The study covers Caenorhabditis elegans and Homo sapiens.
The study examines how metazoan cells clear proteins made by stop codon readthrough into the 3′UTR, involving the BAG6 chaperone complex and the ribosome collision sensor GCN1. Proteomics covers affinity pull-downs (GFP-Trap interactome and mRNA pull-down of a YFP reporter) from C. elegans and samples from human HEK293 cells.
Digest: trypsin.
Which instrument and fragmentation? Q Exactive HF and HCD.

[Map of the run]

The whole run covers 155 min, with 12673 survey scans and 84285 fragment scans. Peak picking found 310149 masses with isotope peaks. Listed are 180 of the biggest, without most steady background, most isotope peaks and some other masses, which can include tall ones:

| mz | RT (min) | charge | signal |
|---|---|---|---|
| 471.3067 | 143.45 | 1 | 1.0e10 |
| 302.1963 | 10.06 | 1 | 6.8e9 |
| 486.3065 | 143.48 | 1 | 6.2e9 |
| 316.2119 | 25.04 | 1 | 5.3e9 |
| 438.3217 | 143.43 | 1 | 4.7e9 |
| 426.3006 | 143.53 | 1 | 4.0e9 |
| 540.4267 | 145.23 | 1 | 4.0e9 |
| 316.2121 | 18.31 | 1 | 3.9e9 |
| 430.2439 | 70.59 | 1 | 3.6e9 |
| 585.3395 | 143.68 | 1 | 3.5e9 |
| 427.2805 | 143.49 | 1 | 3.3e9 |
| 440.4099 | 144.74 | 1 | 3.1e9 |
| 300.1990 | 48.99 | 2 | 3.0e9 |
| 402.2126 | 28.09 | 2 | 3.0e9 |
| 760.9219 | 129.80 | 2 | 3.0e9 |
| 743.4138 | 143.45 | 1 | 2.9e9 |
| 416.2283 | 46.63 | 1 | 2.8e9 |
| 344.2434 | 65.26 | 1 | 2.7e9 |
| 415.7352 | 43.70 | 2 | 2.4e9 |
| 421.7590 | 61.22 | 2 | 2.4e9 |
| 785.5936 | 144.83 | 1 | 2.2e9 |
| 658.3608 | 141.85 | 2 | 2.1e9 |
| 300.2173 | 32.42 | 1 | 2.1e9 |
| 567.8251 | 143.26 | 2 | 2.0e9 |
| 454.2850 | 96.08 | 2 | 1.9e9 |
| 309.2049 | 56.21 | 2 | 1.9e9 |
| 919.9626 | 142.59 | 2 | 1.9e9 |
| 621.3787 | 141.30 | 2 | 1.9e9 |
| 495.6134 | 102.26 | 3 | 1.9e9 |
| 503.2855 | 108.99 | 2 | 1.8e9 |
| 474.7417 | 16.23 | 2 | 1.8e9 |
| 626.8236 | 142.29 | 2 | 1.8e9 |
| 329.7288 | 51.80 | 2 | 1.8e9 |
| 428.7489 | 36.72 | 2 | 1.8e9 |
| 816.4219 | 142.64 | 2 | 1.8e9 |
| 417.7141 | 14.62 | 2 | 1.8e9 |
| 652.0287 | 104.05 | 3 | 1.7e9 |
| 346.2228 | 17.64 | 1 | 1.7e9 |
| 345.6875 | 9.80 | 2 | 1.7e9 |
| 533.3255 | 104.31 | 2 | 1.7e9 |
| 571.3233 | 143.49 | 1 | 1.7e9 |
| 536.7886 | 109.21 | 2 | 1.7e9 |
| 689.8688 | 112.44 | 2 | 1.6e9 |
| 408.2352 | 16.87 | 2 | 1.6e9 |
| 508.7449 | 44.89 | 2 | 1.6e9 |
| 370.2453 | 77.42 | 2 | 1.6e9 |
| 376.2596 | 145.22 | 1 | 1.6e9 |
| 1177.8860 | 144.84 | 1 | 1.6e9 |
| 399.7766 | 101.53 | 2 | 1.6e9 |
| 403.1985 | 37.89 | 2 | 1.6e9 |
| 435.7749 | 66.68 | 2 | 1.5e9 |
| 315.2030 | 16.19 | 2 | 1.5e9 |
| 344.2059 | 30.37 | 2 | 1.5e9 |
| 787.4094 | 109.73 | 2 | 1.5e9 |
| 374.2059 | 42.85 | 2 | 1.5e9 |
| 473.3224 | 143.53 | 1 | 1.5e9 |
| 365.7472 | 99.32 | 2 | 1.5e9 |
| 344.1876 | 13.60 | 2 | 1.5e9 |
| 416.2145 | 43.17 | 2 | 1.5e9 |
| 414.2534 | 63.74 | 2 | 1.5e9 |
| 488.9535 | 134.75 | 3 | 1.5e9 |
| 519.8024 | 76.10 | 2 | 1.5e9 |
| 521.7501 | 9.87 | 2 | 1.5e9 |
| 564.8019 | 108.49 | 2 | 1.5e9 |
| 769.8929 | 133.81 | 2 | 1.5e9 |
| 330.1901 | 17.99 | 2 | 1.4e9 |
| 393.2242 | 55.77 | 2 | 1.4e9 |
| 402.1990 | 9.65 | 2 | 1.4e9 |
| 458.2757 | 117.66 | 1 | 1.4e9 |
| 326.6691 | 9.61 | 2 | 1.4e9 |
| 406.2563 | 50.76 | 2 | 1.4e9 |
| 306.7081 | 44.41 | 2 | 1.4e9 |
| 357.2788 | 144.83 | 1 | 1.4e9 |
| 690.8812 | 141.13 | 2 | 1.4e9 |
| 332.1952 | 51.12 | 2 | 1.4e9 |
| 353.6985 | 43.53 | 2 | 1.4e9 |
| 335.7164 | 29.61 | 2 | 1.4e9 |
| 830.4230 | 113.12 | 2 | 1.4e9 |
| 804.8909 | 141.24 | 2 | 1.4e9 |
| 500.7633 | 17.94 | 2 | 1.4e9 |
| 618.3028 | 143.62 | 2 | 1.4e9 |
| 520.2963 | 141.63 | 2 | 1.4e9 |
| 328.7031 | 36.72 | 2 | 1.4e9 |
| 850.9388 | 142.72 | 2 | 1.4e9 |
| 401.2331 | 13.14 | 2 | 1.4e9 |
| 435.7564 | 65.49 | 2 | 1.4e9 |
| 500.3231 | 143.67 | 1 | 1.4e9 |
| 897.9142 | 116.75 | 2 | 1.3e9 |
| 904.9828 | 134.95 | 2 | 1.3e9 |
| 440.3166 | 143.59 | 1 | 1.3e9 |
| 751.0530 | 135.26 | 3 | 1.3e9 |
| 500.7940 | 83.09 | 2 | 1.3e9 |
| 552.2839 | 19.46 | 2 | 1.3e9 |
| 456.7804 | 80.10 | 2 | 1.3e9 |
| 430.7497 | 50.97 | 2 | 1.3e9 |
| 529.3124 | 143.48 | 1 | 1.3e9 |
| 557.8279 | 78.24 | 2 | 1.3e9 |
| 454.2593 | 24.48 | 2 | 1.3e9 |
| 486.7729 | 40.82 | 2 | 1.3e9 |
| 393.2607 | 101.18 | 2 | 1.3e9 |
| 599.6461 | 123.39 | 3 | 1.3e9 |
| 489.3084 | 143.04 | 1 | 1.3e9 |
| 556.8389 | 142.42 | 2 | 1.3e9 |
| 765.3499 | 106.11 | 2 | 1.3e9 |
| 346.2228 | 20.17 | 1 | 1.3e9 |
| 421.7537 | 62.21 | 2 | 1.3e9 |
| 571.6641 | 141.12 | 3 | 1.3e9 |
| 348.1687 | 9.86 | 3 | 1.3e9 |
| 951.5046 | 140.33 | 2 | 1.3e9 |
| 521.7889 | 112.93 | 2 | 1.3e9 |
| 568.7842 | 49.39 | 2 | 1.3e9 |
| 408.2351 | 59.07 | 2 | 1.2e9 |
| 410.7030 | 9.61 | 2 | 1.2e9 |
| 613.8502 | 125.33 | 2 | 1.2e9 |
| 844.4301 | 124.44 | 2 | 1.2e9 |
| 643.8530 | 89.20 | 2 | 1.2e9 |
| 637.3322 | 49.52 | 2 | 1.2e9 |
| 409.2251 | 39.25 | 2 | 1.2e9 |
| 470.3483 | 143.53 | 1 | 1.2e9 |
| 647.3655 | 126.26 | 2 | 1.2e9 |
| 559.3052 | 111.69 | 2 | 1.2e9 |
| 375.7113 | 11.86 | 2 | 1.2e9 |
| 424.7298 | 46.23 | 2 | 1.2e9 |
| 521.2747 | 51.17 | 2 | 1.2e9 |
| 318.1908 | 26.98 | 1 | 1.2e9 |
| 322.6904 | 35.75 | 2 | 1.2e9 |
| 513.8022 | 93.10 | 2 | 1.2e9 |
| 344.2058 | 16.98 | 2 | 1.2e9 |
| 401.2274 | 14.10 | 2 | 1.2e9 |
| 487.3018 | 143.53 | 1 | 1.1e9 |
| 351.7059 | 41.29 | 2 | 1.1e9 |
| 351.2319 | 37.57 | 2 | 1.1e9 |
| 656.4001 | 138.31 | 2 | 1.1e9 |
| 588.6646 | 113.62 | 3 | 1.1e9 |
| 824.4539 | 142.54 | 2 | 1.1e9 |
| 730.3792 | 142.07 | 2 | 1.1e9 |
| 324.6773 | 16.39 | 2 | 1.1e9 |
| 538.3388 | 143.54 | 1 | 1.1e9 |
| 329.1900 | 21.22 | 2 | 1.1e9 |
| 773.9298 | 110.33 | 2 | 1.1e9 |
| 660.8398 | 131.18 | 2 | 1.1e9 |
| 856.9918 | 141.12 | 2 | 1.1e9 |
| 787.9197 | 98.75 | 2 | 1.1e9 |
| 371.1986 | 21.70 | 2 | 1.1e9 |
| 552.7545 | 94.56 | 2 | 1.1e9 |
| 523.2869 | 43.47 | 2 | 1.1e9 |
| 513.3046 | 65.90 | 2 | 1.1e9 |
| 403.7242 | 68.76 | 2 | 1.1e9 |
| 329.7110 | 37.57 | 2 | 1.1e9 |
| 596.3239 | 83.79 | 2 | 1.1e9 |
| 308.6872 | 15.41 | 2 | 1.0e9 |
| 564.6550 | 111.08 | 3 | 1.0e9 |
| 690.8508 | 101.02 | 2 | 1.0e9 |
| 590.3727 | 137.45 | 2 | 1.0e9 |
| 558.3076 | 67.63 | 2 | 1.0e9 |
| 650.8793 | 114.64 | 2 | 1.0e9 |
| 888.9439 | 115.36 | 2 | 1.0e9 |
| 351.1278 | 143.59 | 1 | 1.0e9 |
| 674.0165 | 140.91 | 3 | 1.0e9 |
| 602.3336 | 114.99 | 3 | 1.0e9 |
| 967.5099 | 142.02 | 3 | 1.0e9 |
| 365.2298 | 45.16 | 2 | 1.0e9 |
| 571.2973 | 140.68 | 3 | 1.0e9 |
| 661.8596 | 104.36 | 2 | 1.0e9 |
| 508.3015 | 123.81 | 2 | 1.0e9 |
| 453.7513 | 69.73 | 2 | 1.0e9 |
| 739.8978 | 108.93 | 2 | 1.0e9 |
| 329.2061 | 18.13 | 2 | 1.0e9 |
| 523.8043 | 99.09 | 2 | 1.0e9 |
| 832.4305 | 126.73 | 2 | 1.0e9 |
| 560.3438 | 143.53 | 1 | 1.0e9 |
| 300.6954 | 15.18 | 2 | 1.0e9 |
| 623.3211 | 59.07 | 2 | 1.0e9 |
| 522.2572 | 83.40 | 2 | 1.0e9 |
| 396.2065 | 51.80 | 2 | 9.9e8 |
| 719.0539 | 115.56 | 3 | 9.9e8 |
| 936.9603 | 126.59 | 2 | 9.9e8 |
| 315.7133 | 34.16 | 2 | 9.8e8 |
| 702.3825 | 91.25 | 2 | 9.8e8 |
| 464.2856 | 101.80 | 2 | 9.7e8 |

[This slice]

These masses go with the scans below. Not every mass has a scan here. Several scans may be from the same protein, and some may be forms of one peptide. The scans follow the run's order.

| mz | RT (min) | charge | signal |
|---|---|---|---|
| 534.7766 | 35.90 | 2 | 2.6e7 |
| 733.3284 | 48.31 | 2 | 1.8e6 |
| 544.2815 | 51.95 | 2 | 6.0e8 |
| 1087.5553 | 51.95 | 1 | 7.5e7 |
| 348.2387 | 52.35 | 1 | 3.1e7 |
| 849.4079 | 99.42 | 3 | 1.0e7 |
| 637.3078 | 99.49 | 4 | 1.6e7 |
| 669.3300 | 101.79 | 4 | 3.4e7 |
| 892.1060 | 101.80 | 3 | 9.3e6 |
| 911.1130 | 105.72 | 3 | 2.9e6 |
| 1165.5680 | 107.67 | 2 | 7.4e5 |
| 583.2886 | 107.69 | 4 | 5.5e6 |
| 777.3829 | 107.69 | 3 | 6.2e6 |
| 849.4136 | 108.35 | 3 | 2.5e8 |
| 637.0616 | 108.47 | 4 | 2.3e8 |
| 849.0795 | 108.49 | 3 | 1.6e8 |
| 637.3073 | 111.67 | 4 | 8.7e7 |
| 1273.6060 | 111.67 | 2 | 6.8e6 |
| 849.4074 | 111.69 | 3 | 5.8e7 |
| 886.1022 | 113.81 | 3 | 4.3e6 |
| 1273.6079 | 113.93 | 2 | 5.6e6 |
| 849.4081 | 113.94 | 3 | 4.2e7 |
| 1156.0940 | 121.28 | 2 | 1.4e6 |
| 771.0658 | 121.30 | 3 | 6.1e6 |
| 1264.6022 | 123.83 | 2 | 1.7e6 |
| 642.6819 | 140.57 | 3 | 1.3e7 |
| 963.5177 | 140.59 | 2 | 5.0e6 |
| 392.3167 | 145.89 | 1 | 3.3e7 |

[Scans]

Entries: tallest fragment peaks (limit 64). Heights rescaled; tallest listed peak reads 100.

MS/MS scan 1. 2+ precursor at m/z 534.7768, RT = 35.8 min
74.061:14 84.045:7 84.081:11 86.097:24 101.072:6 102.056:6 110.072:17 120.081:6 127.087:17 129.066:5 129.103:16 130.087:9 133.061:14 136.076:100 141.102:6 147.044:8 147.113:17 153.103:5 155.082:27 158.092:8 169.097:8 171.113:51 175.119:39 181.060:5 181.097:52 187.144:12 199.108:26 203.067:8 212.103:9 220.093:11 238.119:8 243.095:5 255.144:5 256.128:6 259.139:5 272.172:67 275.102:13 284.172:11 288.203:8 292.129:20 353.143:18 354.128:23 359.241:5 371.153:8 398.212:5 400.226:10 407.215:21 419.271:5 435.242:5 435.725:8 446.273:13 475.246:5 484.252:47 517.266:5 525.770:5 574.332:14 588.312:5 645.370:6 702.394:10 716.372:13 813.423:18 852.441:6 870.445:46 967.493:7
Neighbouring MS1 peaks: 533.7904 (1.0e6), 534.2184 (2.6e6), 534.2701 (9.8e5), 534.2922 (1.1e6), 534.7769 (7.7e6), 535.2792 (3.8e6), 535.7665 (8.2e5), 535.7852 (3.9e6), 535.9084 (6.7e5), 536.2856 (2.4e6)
Assigned peaks:
147.11 y1
284.17 y2
813.42 y8
407.22 y8^2
870.45 y9
435.73 y9^2
967.49 y10
484.25 y10^2
199.11 b2
256.13 b3
129.10 y1-H2O
130.09 y1-NH3
398.21 y8-H2O^2
852.44 y9-H2O
475.25 y10-H2O^2
181.10 b2-H2O
238.12 b3-H2O
74.06 a1
171.11 a2
525.77 p-H2O^2
84.05 Imm-E-H2O
84.08 Imm-K-NH3
102.06 Imm-E
110.07 Imm-H
Possible identities:
  TPGSGAGEKHK: 0.75
From: Protein NPAT (NPAT, Q14207, Homo sapiens), if the peptide is right

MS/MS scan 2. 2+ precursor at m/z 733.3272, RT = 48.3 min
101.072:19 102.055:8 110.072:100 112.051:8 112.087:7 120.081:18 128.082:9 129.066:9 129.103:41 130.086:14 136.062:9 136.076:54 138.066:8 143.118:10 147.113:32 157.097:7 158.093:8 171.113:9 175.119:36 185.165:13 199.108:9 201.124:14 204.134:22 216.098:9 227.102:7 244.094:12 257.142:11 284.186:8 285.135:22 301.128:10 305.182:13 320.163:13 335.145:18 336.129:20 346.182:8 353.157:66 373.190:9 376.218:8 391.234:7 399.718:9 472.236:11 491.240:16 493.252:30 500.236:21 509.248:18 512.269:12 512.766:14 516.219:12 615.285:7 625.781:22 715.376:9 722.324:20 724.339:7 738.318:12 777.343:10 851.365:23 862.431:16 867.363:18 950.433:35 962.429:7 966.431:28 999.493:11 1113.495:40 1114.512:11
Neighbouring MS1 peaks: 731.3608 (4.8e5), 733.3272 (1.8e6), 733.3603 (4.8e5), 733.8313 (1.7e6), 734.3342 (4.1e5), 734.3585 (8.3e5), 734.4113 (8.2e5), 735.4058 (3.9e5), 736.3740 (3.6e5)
Assigned peaks: no assignments
Possible identities: unidentified

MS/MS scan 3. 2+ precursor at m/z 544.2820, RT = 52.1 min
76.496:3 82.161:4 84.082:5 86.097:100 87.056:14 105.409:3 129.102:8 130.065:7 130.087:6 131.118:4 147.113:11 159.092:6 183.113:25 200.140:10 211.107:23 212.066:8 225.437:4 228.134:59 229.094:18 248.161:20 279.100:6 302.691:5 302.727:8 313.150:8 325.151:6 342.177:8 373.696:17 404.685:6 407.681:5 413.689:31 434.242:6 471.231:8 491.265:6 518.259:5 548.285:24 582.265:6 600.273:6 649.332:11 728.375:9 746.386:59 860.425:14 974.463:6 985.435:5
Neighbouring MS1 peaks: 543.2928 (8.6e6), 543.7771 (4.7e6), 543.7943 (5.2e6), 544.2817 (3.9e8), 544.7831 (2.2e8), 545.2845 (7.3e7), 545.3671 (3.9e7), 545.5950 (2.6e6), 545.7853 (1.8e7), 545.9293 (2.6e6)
Assigned peaks:
147.11 y1
248.16 y2
434.24 y3
491.27 y4
548.29 y5
649.33 y6
746.39 y7
373.70 y7^2
860.43 y8
974.46 y9
228.13 b2
342.18 b3
129.10 y1-H2O
130.09 y1-NH3
728.38 y7-H2O
211.11 b2-NH3
325.15 b3-NH3
200.14 a2
229.09 internal NN
313.15 internal NPT
84.08 Imm-K-NH3
86.10 Imm-L/I
87.06 Imm-N
159.09 Imm-W
Possible identities:
  LNNPTGGWTK: 0.99
From: Large ribosomal subunit protein uL30 (rpl-7, O01802)

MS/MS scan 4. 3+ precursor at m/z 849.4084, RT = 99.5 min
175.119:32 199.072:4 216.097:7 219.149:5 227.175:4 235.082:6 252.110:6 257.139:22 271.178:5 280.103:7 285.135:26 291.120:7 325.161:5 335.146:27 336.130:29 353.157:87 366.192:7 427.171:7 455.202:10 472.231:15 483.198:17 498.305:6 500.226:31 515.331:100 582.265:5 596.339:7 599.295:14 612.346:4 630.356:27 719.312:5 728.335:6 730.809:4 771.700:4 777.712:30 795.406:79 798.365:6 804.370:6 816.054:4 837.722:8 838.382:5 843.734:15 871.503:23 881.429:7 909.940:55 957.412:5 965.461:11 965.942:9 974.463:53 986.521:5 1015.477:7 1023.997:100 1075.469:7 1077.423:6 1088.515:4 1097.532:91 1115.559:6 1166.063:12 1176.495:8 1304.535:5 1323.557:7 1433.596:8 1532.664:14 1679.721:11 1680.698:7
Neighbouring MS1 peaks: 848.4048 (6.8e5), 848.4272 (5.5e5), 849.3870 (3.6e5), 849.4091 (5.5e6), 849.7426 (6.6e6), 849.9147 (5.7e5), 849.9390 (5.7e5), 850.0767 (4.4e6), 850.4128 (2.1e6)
Assigned peaks:
175.12 y1
515.33 y4
630.36 y5
871.50 y7
986.52 y8
795.41 y13^2
881.43 y15^2
909.94 y16^2
974.46 y17^2
1024.00 y18^2
1097.53 y19^2
1166.06 y20^2
777.71 y20^3
216.10 b2
353.16 b3
500.23 b4
599.30 b5
728.34 b6
957.41 b9
271.18 y2-NH3
498.31 y4-NH3
965.46 y17-H2O^2
965.94 y17-NH3^2
1015.48 y18-NH3^2
199.07 b2-NH3
335.15 b3-H2O
336.13 b3-NH3
483.20 b4-NH3
582.27 b5-NH3
325.16 a3
472.23 a4
843.73 p-NH3^3
227.18 internal LL
252.11 internal NH
257.14 internal HF-CO
285.14 internal HF
Possible identities:
  TNHFVEGGDFGNREDQIN[Deamidated]NLLR: 0.98
From: Large ribosomal subunit protein uL30 (rpl-7, O01802)

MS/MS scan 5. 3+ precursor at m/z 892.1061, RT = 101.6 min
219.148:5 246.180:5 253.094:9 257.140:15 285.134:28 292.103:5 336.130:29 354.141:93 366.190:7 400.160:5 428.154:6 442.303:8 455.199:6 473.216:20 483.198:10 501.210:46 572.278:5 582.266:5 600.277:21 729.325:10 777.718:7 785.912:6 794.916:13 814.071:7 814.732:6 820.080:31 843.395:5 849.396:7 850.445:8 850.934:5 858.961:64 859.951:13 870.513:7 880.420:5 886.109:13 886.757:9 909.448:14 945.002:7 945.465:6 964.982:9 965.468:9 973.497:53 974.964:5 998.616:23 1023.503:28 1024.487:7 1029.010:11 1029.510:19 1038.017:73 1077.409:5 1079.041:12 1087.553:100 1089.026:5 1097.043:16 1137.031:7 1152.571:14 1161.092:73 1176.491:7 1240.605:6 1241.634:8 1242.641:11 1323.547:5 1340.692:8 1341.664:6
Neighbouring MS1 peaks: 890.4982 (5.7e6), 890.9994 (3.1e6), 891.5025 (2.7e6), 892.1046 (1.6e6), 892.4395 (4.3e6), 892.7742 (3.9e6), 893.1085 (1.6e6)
Assigned peaks:
998.62 y8
858.96 y14^2
973.50 y17^2
1038.02 y18^2
1087.55 y19^2
1161.09 y20^2
820.08 y21^3
354.14 b3
501.21 b4
600.28 b5
729.33 b6
850.45 y14-NH3^2
964.98 y17-NH3^2
1029.01 y18-H2O^2
1029.51 y18-NH3^2
1079.04 y19-NH3^2
1152.57 y20-NH3^2
336.13 b3-H2O
483.20 b4-H2O
582.27 b5-H2O
473.22 a4
886.11 p-H2O^3
253.09 internal N[Deamidated]H
257.14 internal HF-CO
285.13 internal HF
400.16 internal N[Deamidated]HF
Possible identities:
  TN[Deamidated]HFVEGGDFGNREDQINNLLRK: 0.85
From: Large ribosomal subunit protein uL30 (rpl-7, O01802)

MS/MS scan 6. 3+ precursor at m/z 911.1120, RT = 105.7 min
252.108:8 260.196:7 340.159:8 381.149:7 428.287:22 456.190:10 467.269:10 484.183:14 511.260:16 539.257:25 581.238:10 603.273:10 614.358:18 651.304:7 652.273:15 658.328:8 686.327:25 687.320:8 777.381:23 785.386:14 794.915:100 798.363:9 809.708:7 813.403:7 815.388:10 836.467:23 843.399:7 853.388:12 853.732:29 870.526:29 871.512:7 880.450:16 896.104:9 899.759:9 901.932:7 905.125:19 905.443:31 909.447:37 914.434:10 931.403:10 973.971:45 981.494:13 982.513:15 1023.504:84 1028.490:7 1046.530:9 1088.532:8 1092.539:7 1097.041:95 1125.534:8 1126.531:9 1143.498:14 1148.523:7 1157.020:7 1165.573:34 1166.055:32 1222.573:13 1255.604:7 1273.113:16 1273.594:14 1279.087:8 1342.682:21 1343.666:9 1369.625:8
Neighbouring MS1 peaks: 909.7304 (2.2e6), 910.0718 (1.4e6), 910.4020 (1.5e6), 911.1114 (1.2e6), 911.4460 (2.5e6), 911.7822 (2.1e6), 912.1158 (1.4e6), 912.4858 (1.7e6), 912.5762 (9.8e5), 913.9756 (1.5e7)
Assigned peaks:
870.53 y7
794.92 y13^2
909.45 y16^2
973.97 y17^2
1023.50 y18^2
1097.04 y19^2
1165.57 y20^2
777.38 y20^3
1273.11 y22^2
539.26 b4
686.33 b5
785.39 b6
914.43 b7
1028.49 b9
1143.50 b10
931.40 b16^2
1222.57 b21^2
1279.09 b22^2
1088.53 y19-NH3^2
1157.02 b20-H2O^2
511.26 a4
658.33 a5
905.13 p-H2O^3
905.44 p-NH3^3
252.11 internal NH
Possible identities:
  K[Carboxymethyl]TNHFVEGGDFGNREDQINNLLR: 0.75
From: Large ribosomal subunit protein uL30 (rpl-7, O01802), if the peptide is right

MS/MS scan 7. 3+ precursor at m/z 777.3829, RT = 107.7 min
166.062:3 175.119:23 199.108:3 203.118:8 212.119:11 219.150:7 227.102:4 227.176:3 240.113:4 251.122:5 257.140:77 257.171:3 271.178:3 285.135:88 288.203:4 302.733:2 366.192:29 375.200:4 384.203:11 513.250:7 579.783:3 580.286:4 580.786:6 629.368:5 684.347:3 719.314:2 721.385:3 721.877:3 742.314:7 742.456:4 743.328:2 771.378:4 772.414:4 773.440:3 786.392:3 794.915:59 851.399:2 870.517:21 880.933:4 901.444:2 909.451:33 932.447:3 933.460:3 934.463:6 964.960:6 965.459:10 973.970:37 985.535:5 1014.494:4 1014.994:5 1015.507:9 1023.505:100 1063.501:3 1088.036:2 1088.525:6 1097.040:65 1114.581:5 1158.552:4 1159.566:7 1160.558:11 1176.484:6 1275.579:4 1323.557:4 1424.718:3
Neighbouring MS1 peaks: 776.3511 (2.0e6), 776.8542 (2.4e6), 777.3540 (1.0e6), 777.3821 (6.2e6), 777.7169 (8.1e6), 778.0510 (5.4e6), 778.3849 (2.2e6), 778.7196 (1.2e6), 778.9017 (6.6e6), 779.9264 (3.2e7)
Assigned peaks:
175.12 y1
288.20 y2
629.37 y5
742.46 y6
870.52 y7
985.54 y8
1114.58 y9
721.39 y12^2
794.92 y13^2
880.93 y15^2
909.45 y16^2
973.97 y17^2
1023.51 y18^2
1097.04 y19^2
285.14 b2
384.20 b3
513.25 b4
742.31 b7
271.18 y2-NH3
684.35 y11-NH3^2
1424.72 y12-NH3
786.39 y13-NH3^2
964.96 y17-H2O^2
965.46 y17-NH3^2
1014.49 y18-H2O^2
1014.99 y18-NH3^2
1088.04 y19-H2O^2
1088.53 y19-NH3^2
366.19 b3-H2O
257.14 a2
771.38 p-H2O^3
227.18 internal LL
Possible identities:
  HFVEGGDFGNREDQINNLLR: 0.99
From: Large ribosomal subunit protein uL30 (rpl-7, O01802)

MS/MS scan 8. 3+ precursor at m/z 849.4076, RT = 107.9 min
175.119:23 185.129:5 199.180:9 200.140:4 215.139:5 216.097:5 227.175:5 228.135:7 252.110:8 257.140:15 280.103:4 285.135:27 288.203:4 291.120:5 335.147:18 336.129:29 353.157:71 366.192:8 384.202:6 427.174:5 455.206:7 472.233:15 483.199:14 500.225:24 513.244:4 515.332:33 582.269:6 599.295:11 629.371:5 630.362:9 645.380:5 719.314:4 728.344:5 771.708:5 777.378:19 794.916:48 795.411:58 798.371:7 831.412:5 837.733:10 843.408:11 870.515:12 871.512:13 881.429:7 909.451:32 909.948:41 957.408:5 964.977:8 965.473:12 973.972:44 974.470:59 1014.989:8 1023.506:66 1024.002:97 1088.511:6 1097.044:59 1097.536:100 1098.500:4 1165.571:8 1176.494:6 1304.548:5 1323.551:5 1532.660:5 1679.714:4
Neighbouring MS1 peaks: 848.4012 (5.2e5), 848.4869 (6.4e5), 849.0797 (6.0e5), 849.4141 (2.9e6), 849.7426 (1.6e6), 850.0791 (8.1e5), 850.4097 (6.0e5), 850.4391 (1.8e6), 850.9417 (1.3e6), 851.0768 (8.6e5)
The same precursor as scan 4, but 8 min later. A modification may sit on another residue here, which would move the fragments between the two sites. Shared peaks include scan 4's y1, y4, y13^2, y15^2, y16^2, y17^2, y18^2 and y19^2.
Assigned peaks:
175.12 y1
288.20 y2
515.33 y4
629.37 y5
870.52 y7
795.41 y13^2
881.43 y15^2
909.95 y16^2
974.47 y17^2
1024.00 y18^2
1097.54 y19^2
216.10 b2
353.16 b3
500.23 b4
599.30 b5
728.34 b6
957.41 b9
965.47 y17-H2O^2
1014.99 y18-H2O^2
1088.51 y19-H2O^2
335.15 b3-H2O
336.13 b3-NH3
483.20 b4-NH3
582.27 b5-NH3
472.23 a4
843.41 p-H2O^3
199.18 internal LL-CO
200.14 internal IN-CO
227.18 internal LL
228.14 internal IN
252.11 internal NH
257.14 internal HF-CO
285.14 internal HF
384.20 internal HFV
513.24 internal HFVE
871.51 y7 iso1
Possible identities:
  TNHFVEGGDFGN[Deamidated]REDQINNLLR: 0.50
  TNHFVEGGDFGNREDQIN[Deamidated]NLLR: 0.35
  TNHFVEGGDFGNREDQ[Deamidated]INNLLR: 0.05
From: Large ribosomal subunit protein uL30 (rpl-7, O01802)

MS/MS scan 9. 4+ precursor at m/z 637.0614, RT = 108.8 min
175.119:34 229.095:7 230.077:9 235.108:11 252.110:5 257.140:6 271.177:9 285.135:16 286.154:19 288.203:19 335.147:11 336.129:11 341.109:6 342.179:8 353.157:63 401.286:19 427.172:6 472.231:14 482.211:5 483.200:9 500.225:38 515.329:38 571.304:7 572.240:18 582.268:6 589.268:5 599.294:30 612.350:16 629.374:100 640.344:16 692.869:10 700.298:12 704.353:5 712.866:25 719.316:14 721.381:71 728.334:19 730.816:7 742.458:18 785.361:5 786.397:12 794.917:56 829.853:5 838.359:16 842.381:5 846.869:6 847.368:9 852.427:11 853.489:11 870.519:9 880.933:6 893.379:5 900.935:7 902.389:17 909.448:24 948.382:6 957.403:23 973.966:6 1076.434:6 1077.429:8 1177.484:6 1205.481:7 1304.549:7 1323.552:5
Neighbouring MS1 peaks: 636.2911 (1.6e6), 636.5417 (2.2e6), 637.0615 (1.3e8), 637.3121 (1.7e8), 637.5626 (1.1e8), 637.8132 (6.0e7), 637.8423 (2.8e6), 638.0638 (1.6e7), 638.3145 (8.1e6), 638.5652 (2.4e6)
Against scan 4, this peptide measures about 0.99 Da lighter. Shared peaks include scan 4's b3, b4, b5, b6, b9, y1 and y4. Shifted by that mass, divided by the ion's charge: that scan's y5 to 629.37, y7 to 870.52, y13^2 to 794.92, y15^2 to 880.93, y16^2 to 909.45.
Assigned peaks:
175.12 y1
288.20 y2
401.29 y3
515.33 y4
629.37 y5
742.46 y6
870.52 y7
692.87 y11^2
721.38 y12^2
794.92 y13^2
852.43 y14^2
880.93 y15^2
909.45 y16^2
973.97 y17^2
353.16 b3
500.23 b4
599.29 b5
728.33 b6
785.36 b7
842.38 b8
957.40 b9
838.36 b15^2
902.39 b16^2
271.18 y2-NH3
612.35 y5-NH3
853.49 y7-NH3
712.87 y12-NH3^2
786.40 y13-NH3^2
900.94 y16-NH3^2
335.15 b3-H2O
336.13 b3-NH3
482.21 b4-H2O
483.20 b4-NH3
582.27 b5-NH3
829.85 b15-NH3^2
893.38 b16-H2O^2
472.23 a4
229.10 internal NN
230.08 internal GGD
252.11 internal NH
257.14 internal HF-CO
285.14 internal HF
286.15 internal RE
342.18 internal INN
Possible identities:
  TNHFVEGGDFGNREDQINNLLR: 0.99
From: Large ribosomal subunit protein uL30 (rpl-7, O01802)

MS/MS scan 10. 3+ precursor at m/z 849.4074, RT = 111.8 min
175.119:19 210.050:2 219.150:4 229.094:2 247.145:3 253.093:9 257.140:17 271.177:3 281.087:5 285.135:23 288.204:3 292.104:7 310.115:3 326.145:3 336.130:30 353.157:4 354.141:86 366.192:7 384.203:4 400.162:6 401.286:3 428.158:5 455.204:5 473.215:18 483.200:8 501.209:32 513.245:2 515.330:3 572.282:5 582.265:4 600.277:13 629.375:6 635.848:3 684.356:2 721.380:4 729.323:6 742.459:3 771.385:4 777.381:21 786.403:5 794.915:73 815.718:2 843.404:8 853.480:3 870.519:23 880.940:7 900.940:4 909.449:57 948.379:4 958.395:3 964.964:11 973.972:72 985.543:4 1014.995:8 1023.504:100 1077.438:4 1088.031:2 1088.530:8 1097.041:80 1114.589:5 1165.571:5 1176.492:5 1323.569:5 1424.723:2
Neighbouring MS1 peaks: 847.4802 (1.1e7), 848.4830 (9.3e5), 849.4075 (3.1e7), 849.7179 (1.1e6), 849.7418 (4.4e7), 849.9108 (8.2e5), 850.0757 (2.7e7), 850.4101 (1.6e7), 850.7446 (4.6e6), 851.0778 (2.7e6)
Compared with scan 9, the neutral mass is about 0.98 Da heavier. Recurring here: scan 9's y5, y6, y7, y12^2, y13^2, y15^2, y16^2 and y17^2. Shifted by that mass: that scan's b3 to 354.14, b4 to 501.21, b5 to 600.28, b6 to 729.32, b9 to 958.40.
Assigned peaks:
175.12 y1
288.20 y2
401.29 y3
515.33 y4
629.38 y5
742.46 y6
870.52 y7
985.54 y8
1114.59 y9
635.85 y10^2
721.38 y12^2
794.92 y13^2
880.94 y15^2
909.45 y16^2
973.97 y17^2
1023.50 y18^2
1097.04 y19^2
1165.57 y20^2
777.38 y20^3
354.14 b3
501.21 b4
600.28 b5
729.32 b6
958.40 b9
271.18 y2-NH3
684.36 y11-NH3^2
1424.72 y12-NH3
786.40 y13-NH3^2
900.94 y16-NH3^2
964.96 y17-H2O^2
1015.00 y18-NH3^2
1088.03 y19-H2O^2
1088.53 y19-NH3^2
336.13 b3-H2O
483.20 b4-H2O
582.27 b5-H2O
326.15 a3
473.22 a4
572.28 a5
843.40 p-H2O^3
219.15 internal FV-CO
229.09 internal NN
247.15 internal FV
253.09 internal N[Deamidated]H
257.14 internal HF-CO
285.14 internal HF
384.20 internal HFV
400.16 internal N[Deamidated]HF
513.25 internal HFVE
Possible identities:
  TN[Deamidated]HFVEGGDFGNREDQINNLLR: 0.95
From: Large ribosomal subunit protein uL30 (rpl-7, O01802)

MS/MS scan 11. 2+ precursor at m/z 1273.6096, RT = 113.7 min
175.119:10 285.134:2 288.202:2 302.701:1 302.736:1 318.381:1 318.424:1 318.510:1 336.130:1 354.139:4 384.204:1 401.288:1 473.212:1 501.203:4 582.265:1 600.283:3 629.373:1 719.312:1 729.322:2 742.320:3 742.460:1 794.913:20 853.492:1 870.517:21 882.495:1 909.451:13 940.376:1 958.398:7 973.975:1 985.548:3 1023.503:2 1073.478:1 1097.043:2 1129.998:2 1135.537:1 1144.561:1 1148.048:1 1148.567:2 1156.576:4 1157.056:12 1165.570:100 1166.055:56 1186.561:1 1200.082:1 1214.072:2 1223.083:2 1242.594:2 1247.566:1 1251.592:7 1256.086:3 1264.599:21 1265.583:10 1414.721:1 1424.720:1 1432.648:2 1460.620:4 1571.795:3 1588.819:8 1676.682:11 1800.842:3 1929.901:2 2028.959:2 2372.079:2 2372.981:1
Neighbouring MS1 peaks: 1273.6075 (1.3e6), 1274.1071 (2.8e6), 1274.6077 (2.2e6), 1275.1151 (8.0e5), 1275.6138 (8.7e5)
The same neutral mass as scan 10, at another charge, but 2 min later. Recurring here: scan 10's y7, y8, y13^2, y16^2, y17^2, y18^2, y19^2 and y20^2.
Assigned peaks:
175.12 y1
288.20 y2
401.29 y3
629.37 y5
742.46 y6
870.52 y7
985.55 y8
1588.82 y13
794.91 y13^2
909.45 y16^2
973.98 y17^2
1023.50 y18^2
1097.04 y19^2
1165.57 y20^2
1223.08 y21^2
354.14 b3
501.20 b4
600.28 b5
729.32 b6
958.40 b9
1432.65 b13
1676.68 b15
1073.48 b19^2
1130.00 b20^2
2372.08 b21
1186.56 b21^2
853.49 y7-NH3
1424.72 y12-NH3
1571.80 y13-NH3
1800.84 y16-NH3
1929.90 y17-NH3
2028.96 y18-NH3
1156.58 y20-H2O^2
1157.06 y20-NH3^2
1214.07 y21-H2O^2
336.13 b3-H2O
582.27 b5-H2O
940.38 b9-H2O
473.21 a4
1264.60 p-H2O^2
285.13 internal HF
384.20 internal HFV
Possible identities:
  TN[Deamidated]HFVEGGDFGNREDQINNLLR: 0.99
From: Large ribosomal subunit protein uL30 (rpl-7, O01802)

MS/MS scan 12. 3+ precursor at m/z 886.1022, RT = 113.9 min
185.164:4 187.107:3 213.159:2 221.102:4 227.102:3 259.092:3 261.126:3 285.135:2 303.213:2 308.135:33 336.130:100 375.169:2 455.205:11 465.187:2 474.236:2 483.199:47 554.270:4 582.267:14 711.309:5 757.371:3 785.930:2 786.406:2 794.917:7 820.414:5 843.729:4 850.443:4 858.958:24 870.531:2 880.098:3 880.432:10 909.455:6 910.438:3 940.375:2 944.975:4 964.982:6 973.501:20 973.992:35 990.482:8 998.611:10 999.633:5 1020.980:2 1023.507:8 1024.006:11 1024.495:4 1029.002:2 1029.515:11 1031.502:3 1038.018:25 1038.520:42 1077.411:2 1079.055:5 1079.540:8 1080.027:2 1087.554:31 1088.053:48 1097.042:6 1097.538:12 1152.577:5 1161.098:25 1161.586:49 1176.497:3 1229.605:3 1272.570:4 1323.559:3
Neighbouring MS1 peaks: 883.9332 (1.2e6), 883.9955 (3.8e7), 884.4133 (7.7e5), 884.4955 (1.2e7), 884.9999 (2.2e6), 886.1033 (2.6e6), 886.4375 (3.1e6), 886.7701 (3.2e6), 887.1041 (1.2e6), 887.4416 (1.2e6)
Assigned peaks:
303.21 y2
998.61 y8
858.96 y14^2
944.98 y16^2
973.50 y17^2
1038.02 y18^2
1087.55 y19^2
1161.10 y20^2
1229.61 y21^2
336.13 b3
483.20 b4
582.27 b5
711.31 b6
940.38 b9
850.44 y14-NH3^2
964.98 y17-NH3^2
1029.00 y18-H2O^2
1029.52 y18-NH3^2
1079.06 y19-NH3^2
1152.58 y20-NH3^2
465.19 b4-H2O
308.14 a3
455.21 a4
554.27 a5
880.10 p-H2O^3
880.43 p-NH3^3
285.14 internal HF
1038.52 y18^2 iso1
1088.05 y19^2 iso1
Possible identities:
  TN[Ammonia-loss]HFVEGGDFGNREDQINNLLRK: 0.40
From: Large ribosomal subunit protein uL30 (rpl-7, O01802), if the peptide is right

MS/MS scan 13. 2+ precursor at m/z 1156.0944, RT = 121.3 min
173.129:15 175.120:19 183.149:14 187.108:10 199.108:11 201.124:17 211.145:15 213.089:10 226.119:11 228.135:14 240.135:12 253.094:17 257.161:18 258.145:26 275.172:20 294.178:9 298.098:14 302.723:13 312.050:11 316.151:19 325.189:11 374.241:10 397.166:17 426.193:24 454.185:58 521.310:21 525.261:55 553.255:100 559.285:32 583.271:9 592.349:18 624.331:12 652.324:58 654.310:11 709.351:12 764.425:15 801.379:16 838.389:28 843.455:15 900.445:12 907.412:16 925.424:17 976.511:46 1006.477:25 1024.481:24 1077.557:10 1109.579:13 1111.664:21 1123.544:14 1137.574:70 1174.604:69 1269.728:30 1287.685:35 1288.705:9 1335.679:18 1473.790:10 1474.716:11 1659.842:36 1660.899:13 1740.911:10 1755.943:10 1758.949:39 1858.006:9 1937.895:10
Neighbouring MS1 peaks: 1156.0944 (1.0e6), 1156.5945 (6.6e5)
Assigned peaks:
275.17 y2
374.24 y3
521.31 y4
592.35 y5
764.43 y7
976.51 y9
1077.56 y10
1174.60 y11
1287.69 y12
1473.79 y14
1659.84 y16
1758.95 y17
1858.01 y18
454.19 b4
553.26 b5
652.32 b6
709.35 b7
838.39 b8
925.42 b9
1024.48 b10
1137.57 b11
1335.68 b13
257.16 y2-H2O
258.15 y2-NH3
1740.91 y17-H2O
907.41 b9-H2O
1006.48 b10-H2O
426.19 a4
525.26 a5
624.33 a6
1109.58 a11
183.15 internal LP-CO
187.11 internal SV
199.11 internal PT
211.15 internal LP
213.09 internal PD
228.14 internal VQ
298.10 internal C[Carbamidomethyl]H
316.15 internal ESV
397.17 internal VC[Carbamidomethyl]H
583.27 internal PTPDTA
Possible identities:
  GVC[Carbamidomethyl]HVVGESVLPTPDTAAFVQK: 0.99
From: ER membrane protein complex subunit 10 (CELE_Y43F8C.7, Q9XWP1)

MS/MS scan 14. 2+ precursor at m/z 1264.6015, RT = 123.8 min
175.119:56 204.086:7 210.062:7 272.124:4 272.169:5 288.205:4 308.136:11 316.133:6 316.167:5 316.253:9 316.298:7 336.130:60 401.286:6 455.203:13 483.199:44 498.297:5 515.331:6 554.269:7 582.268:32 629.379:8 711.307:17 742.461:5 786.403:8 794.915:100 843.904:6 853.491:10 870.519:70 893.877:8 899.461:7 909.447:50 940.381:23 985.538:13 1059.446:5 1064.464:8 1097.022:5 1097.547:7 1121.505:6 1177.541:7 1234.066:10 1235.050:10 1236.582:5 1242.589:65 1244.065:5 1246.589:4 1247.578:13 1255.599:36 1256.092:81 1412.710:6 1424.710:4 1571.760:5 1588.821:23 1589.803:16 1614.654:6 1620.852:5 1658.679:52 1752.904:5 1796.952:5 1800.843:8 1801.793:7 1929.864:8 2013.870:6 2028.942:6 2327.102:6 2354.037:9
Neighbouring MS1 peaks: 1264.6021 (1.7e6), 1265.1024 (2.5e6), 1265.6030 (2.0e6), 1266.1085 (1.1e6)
Against scan 9, the neutral mass is about 17.03 Da lighter. The peaks in common include scan 9's y2, y3, y4, y5, y6, y7, y13^2 and y16^2. Shifted by that mass: scan 9's b3 to 336.13, b4 to 483.20, b5 to 582.27, b6 to 711.31, b9 to 940.38.
Assigned peaks:
175.12 y1
288.21 y2
401.29 y3
515.33 y4
629.38 y5
742.46 y6
870.52 y7
985.54 y8
1588.82 y13
794.92 y13^2
909.45 y16^2
1097.02 y19^2
336.13 b3
483.20 b4
582.27 b5
711.31 b6
940.38 b9
1658.68 b15
893.88 b16^2
2013.87 b18
1064.46 b19^2
1177.54 b21^2
498.30 y4-NH3
853.49 y7-NH3
1097.55 y9-NH3
1424.71 y12-NH3
786.40 y13-NH3^2
843.90 y14-NH3^2
1800.84 y16-NH3
308.14 a3
455.20 a4
554.27 a5
1255.60 p-H2O^2
1256.09 p-NH3^2
Possible identities:
  TN[Ammonia-loss]HFVEGGDFGNREDQINNLLR: 0.70
From: Large ribosomal subunit protein uL30 (rpl-7, O01802), if the peptide is right

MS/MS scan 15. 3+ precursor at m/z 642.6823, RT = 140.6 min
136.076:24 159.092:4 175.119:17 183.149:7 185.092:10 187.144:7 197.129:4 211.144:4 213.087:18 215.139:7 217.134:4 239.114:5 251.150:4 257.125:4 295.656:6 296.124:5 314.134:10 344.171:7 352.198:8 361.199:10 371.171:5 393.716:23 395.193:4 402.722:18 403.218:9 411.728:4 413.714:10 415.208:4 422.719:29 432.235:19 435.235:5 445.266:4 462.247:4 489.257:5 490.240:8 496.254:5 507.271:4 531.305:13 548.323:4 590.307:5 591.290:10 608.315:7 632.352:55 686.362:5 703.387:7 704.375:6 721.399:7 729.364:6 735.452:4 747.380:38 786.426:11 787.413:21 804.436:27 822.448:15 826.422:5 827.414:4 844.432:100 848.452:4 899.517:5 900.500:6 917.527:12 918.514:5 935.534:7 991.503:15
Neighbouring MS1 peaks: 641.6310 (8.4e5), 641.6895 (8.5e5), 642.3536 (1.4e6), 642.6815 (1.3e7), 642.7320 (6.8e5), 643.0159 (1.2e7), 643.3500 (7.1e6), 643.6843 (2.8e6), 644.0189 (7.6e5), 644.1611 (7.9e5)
Assigned peaks:
175.12 y1
361.20 y2
432.24 y3
531.31 y4
632.35 y5
747.38 y6
844.43 y7
422.72 y7^2
991.50 y8
496.25 y8^2
257.13 b2
507.27 b4
608.32 b5
721.40 b6
822.45 b7
411.73 b7^2
935.53 b8
344.17 y2-NH3
415.21 y3-NH3
729.36 y6-H2O
826.42 y7-H2O
827.41 y7-NH3
413.71 y7-H2O^2
239.11 b2-H2O
352.20 b3-H2O
489.26 b4-H2O
490.24 b4-NH3
590.31 b5-H2O
591.29 b5-NH3
295.66 b5-H2O^2
703.39 b6-H2O
704.38 b6-NH3
804.44 b7-H2O
402.72 b7-H2O^2
403.22 b7-NH3^2
917.53 b8-H2O
918.51 b8-NH3
185.09 internal PD-CO
187.14 internal TL-CO
197.13 internal TL-H2O
213.09 internal PD
215.14 internal TL
251.15 internal LH
296.12 internal PDT-H2O
314.13 internal PDT
159.09 Imm-W
Possible identities:
  QQLHTLTIFPDTVAWR: 0.99
From: ER membrane protein complex subunit 10 (CELE_Y43F8C.7, Q9XWP1)

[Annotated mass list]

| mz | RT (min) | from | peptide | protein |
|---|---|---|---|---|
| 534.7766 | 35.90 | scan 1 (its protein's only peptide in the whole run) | TPGSGAGEKHK (uncertain) | NPAT, if the peptide is right (rests on one peptide) |
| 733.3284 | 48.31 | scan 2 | unknown | - |
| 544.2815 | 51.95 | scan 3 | LNNPTGGWTK | rpl-7 |
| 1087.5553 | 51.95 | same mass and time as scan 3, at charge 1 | LNNPTGGWTK | rpl-7 |
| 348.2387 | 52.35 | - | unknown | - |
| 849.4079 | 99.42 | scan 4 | TNHFVEGGDFGNREDQIN[Deamidated]NLLR | rpl-7 |
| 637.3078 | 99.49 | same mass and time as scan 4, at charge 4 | TNHFVEGGDFGNREDQIN[Deamidated]NLLR | rpl-7 |
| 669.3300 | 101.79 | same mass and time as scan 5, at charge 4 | TN[Deamidated]HFVEGGDFGNREDQINNLLRK | rpl-7 |
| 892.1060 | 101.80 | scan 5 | TN[Deamidated]HFVEGGDFGNREDQINNLLRK | rpl-7 |
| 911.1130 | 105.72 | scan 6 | K[Carboxymethyl]TNHFVEGGDFGNREDQINNLLR (uncertain) | rpl-7, if the peptide is right |
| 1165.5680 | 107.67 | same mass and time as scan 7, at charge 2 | HFVEGGDFGNREDQINNLLR | rpl-7 |
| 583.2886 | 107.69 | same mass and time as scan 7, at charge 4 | HFVEGGDFGNREDQINNLLR | rpl-7 |
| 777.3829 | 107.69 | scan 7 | HFVEGGDFGNREDQINNLLR | rpl-7 |
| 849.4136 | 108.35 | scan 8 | TNHFVEGGDFGN[Deamidated]REDQINNLLR (site uncertain) | rpl-7 |
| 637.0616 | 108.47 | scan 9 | TNHFVEGGDFGNREDQINNLLR | rpl-7 |
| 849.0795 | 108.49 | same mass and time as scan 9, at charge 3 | TNHFVEGGDFGNREDQINNLLR | rpl-7 |
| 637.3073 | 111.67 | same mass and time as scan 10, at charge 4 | TN[Deamidated]HFVEGGDFGNREDQINNLLR | rpl-7 |
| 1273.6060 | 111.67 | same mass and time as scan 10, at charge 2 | TN[Deamidated]HFVEGGDFGNREDQINNLLR | rpl-7 |
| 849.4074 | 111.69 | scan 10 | TN[Deamidated]HFVEGGDFGNREDQINNLLR | rpl-7 |
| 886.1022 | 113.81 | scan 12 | TN[Ammonia-loss]HFVEGGDFGNREDQINNLLRK (only a guess) | rpl-7, if the peptide is right |
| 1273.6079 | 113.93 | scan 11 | TN[Deamidated]HFVEGGDFGNREDQINNLLR | rpl-7 |
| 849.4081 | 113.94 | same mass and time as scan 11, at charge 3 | TN[Deamidated]HFVEGGDFGNREDQINNLLR | rpl-7 |
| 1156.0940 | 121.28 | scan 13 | GVC[Carbamidomethyl]HVVGESVLPTPDTAAFVQK | ER membrane protein complex subunit 10 (Q9XWP1) |
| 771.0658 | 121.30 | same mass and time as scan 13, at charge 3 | GVC[Carbamidomethyl]HVVGESVLPTPDTAAFVQK | ER membrane protein complex subunit 10 (Q9XWP1) |
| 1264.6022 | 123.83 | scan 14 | TN[Ammonia-loss]HFVEGGDFGNREDQINNLLR (uncertain) | rpl-7, if the peptide is right |
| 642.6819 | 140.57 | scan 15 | QQLHTLTIFPDTVAWR | ER membrane protein complex subunit 10 (Q9XWP1) |
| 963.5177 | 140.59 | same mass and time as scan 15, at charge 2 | QQLHTLTIFPDTVAWR | ER membrane protein complex subunit 10 (Q9XWP1) |
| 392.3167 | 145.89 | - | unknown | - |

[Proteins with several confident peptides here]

- Scans 3, 4, 5, 7, 8, 9, 10 and 11: 4 peptides of Large ribosomal subunit protein uL30 (rpl-7, O01802). These scans cover residues 209-218 and 220-242 of its 244 residues. Scans 6, 12 and 14 may belong here too.
- Scans 13 and 15: 2 peptides of ER membrane protein complex subunit 10 (CELE_Y43F8C.7, Q9XWP1). These scans cover residues 117-132 and 164-185 of its 236 residues.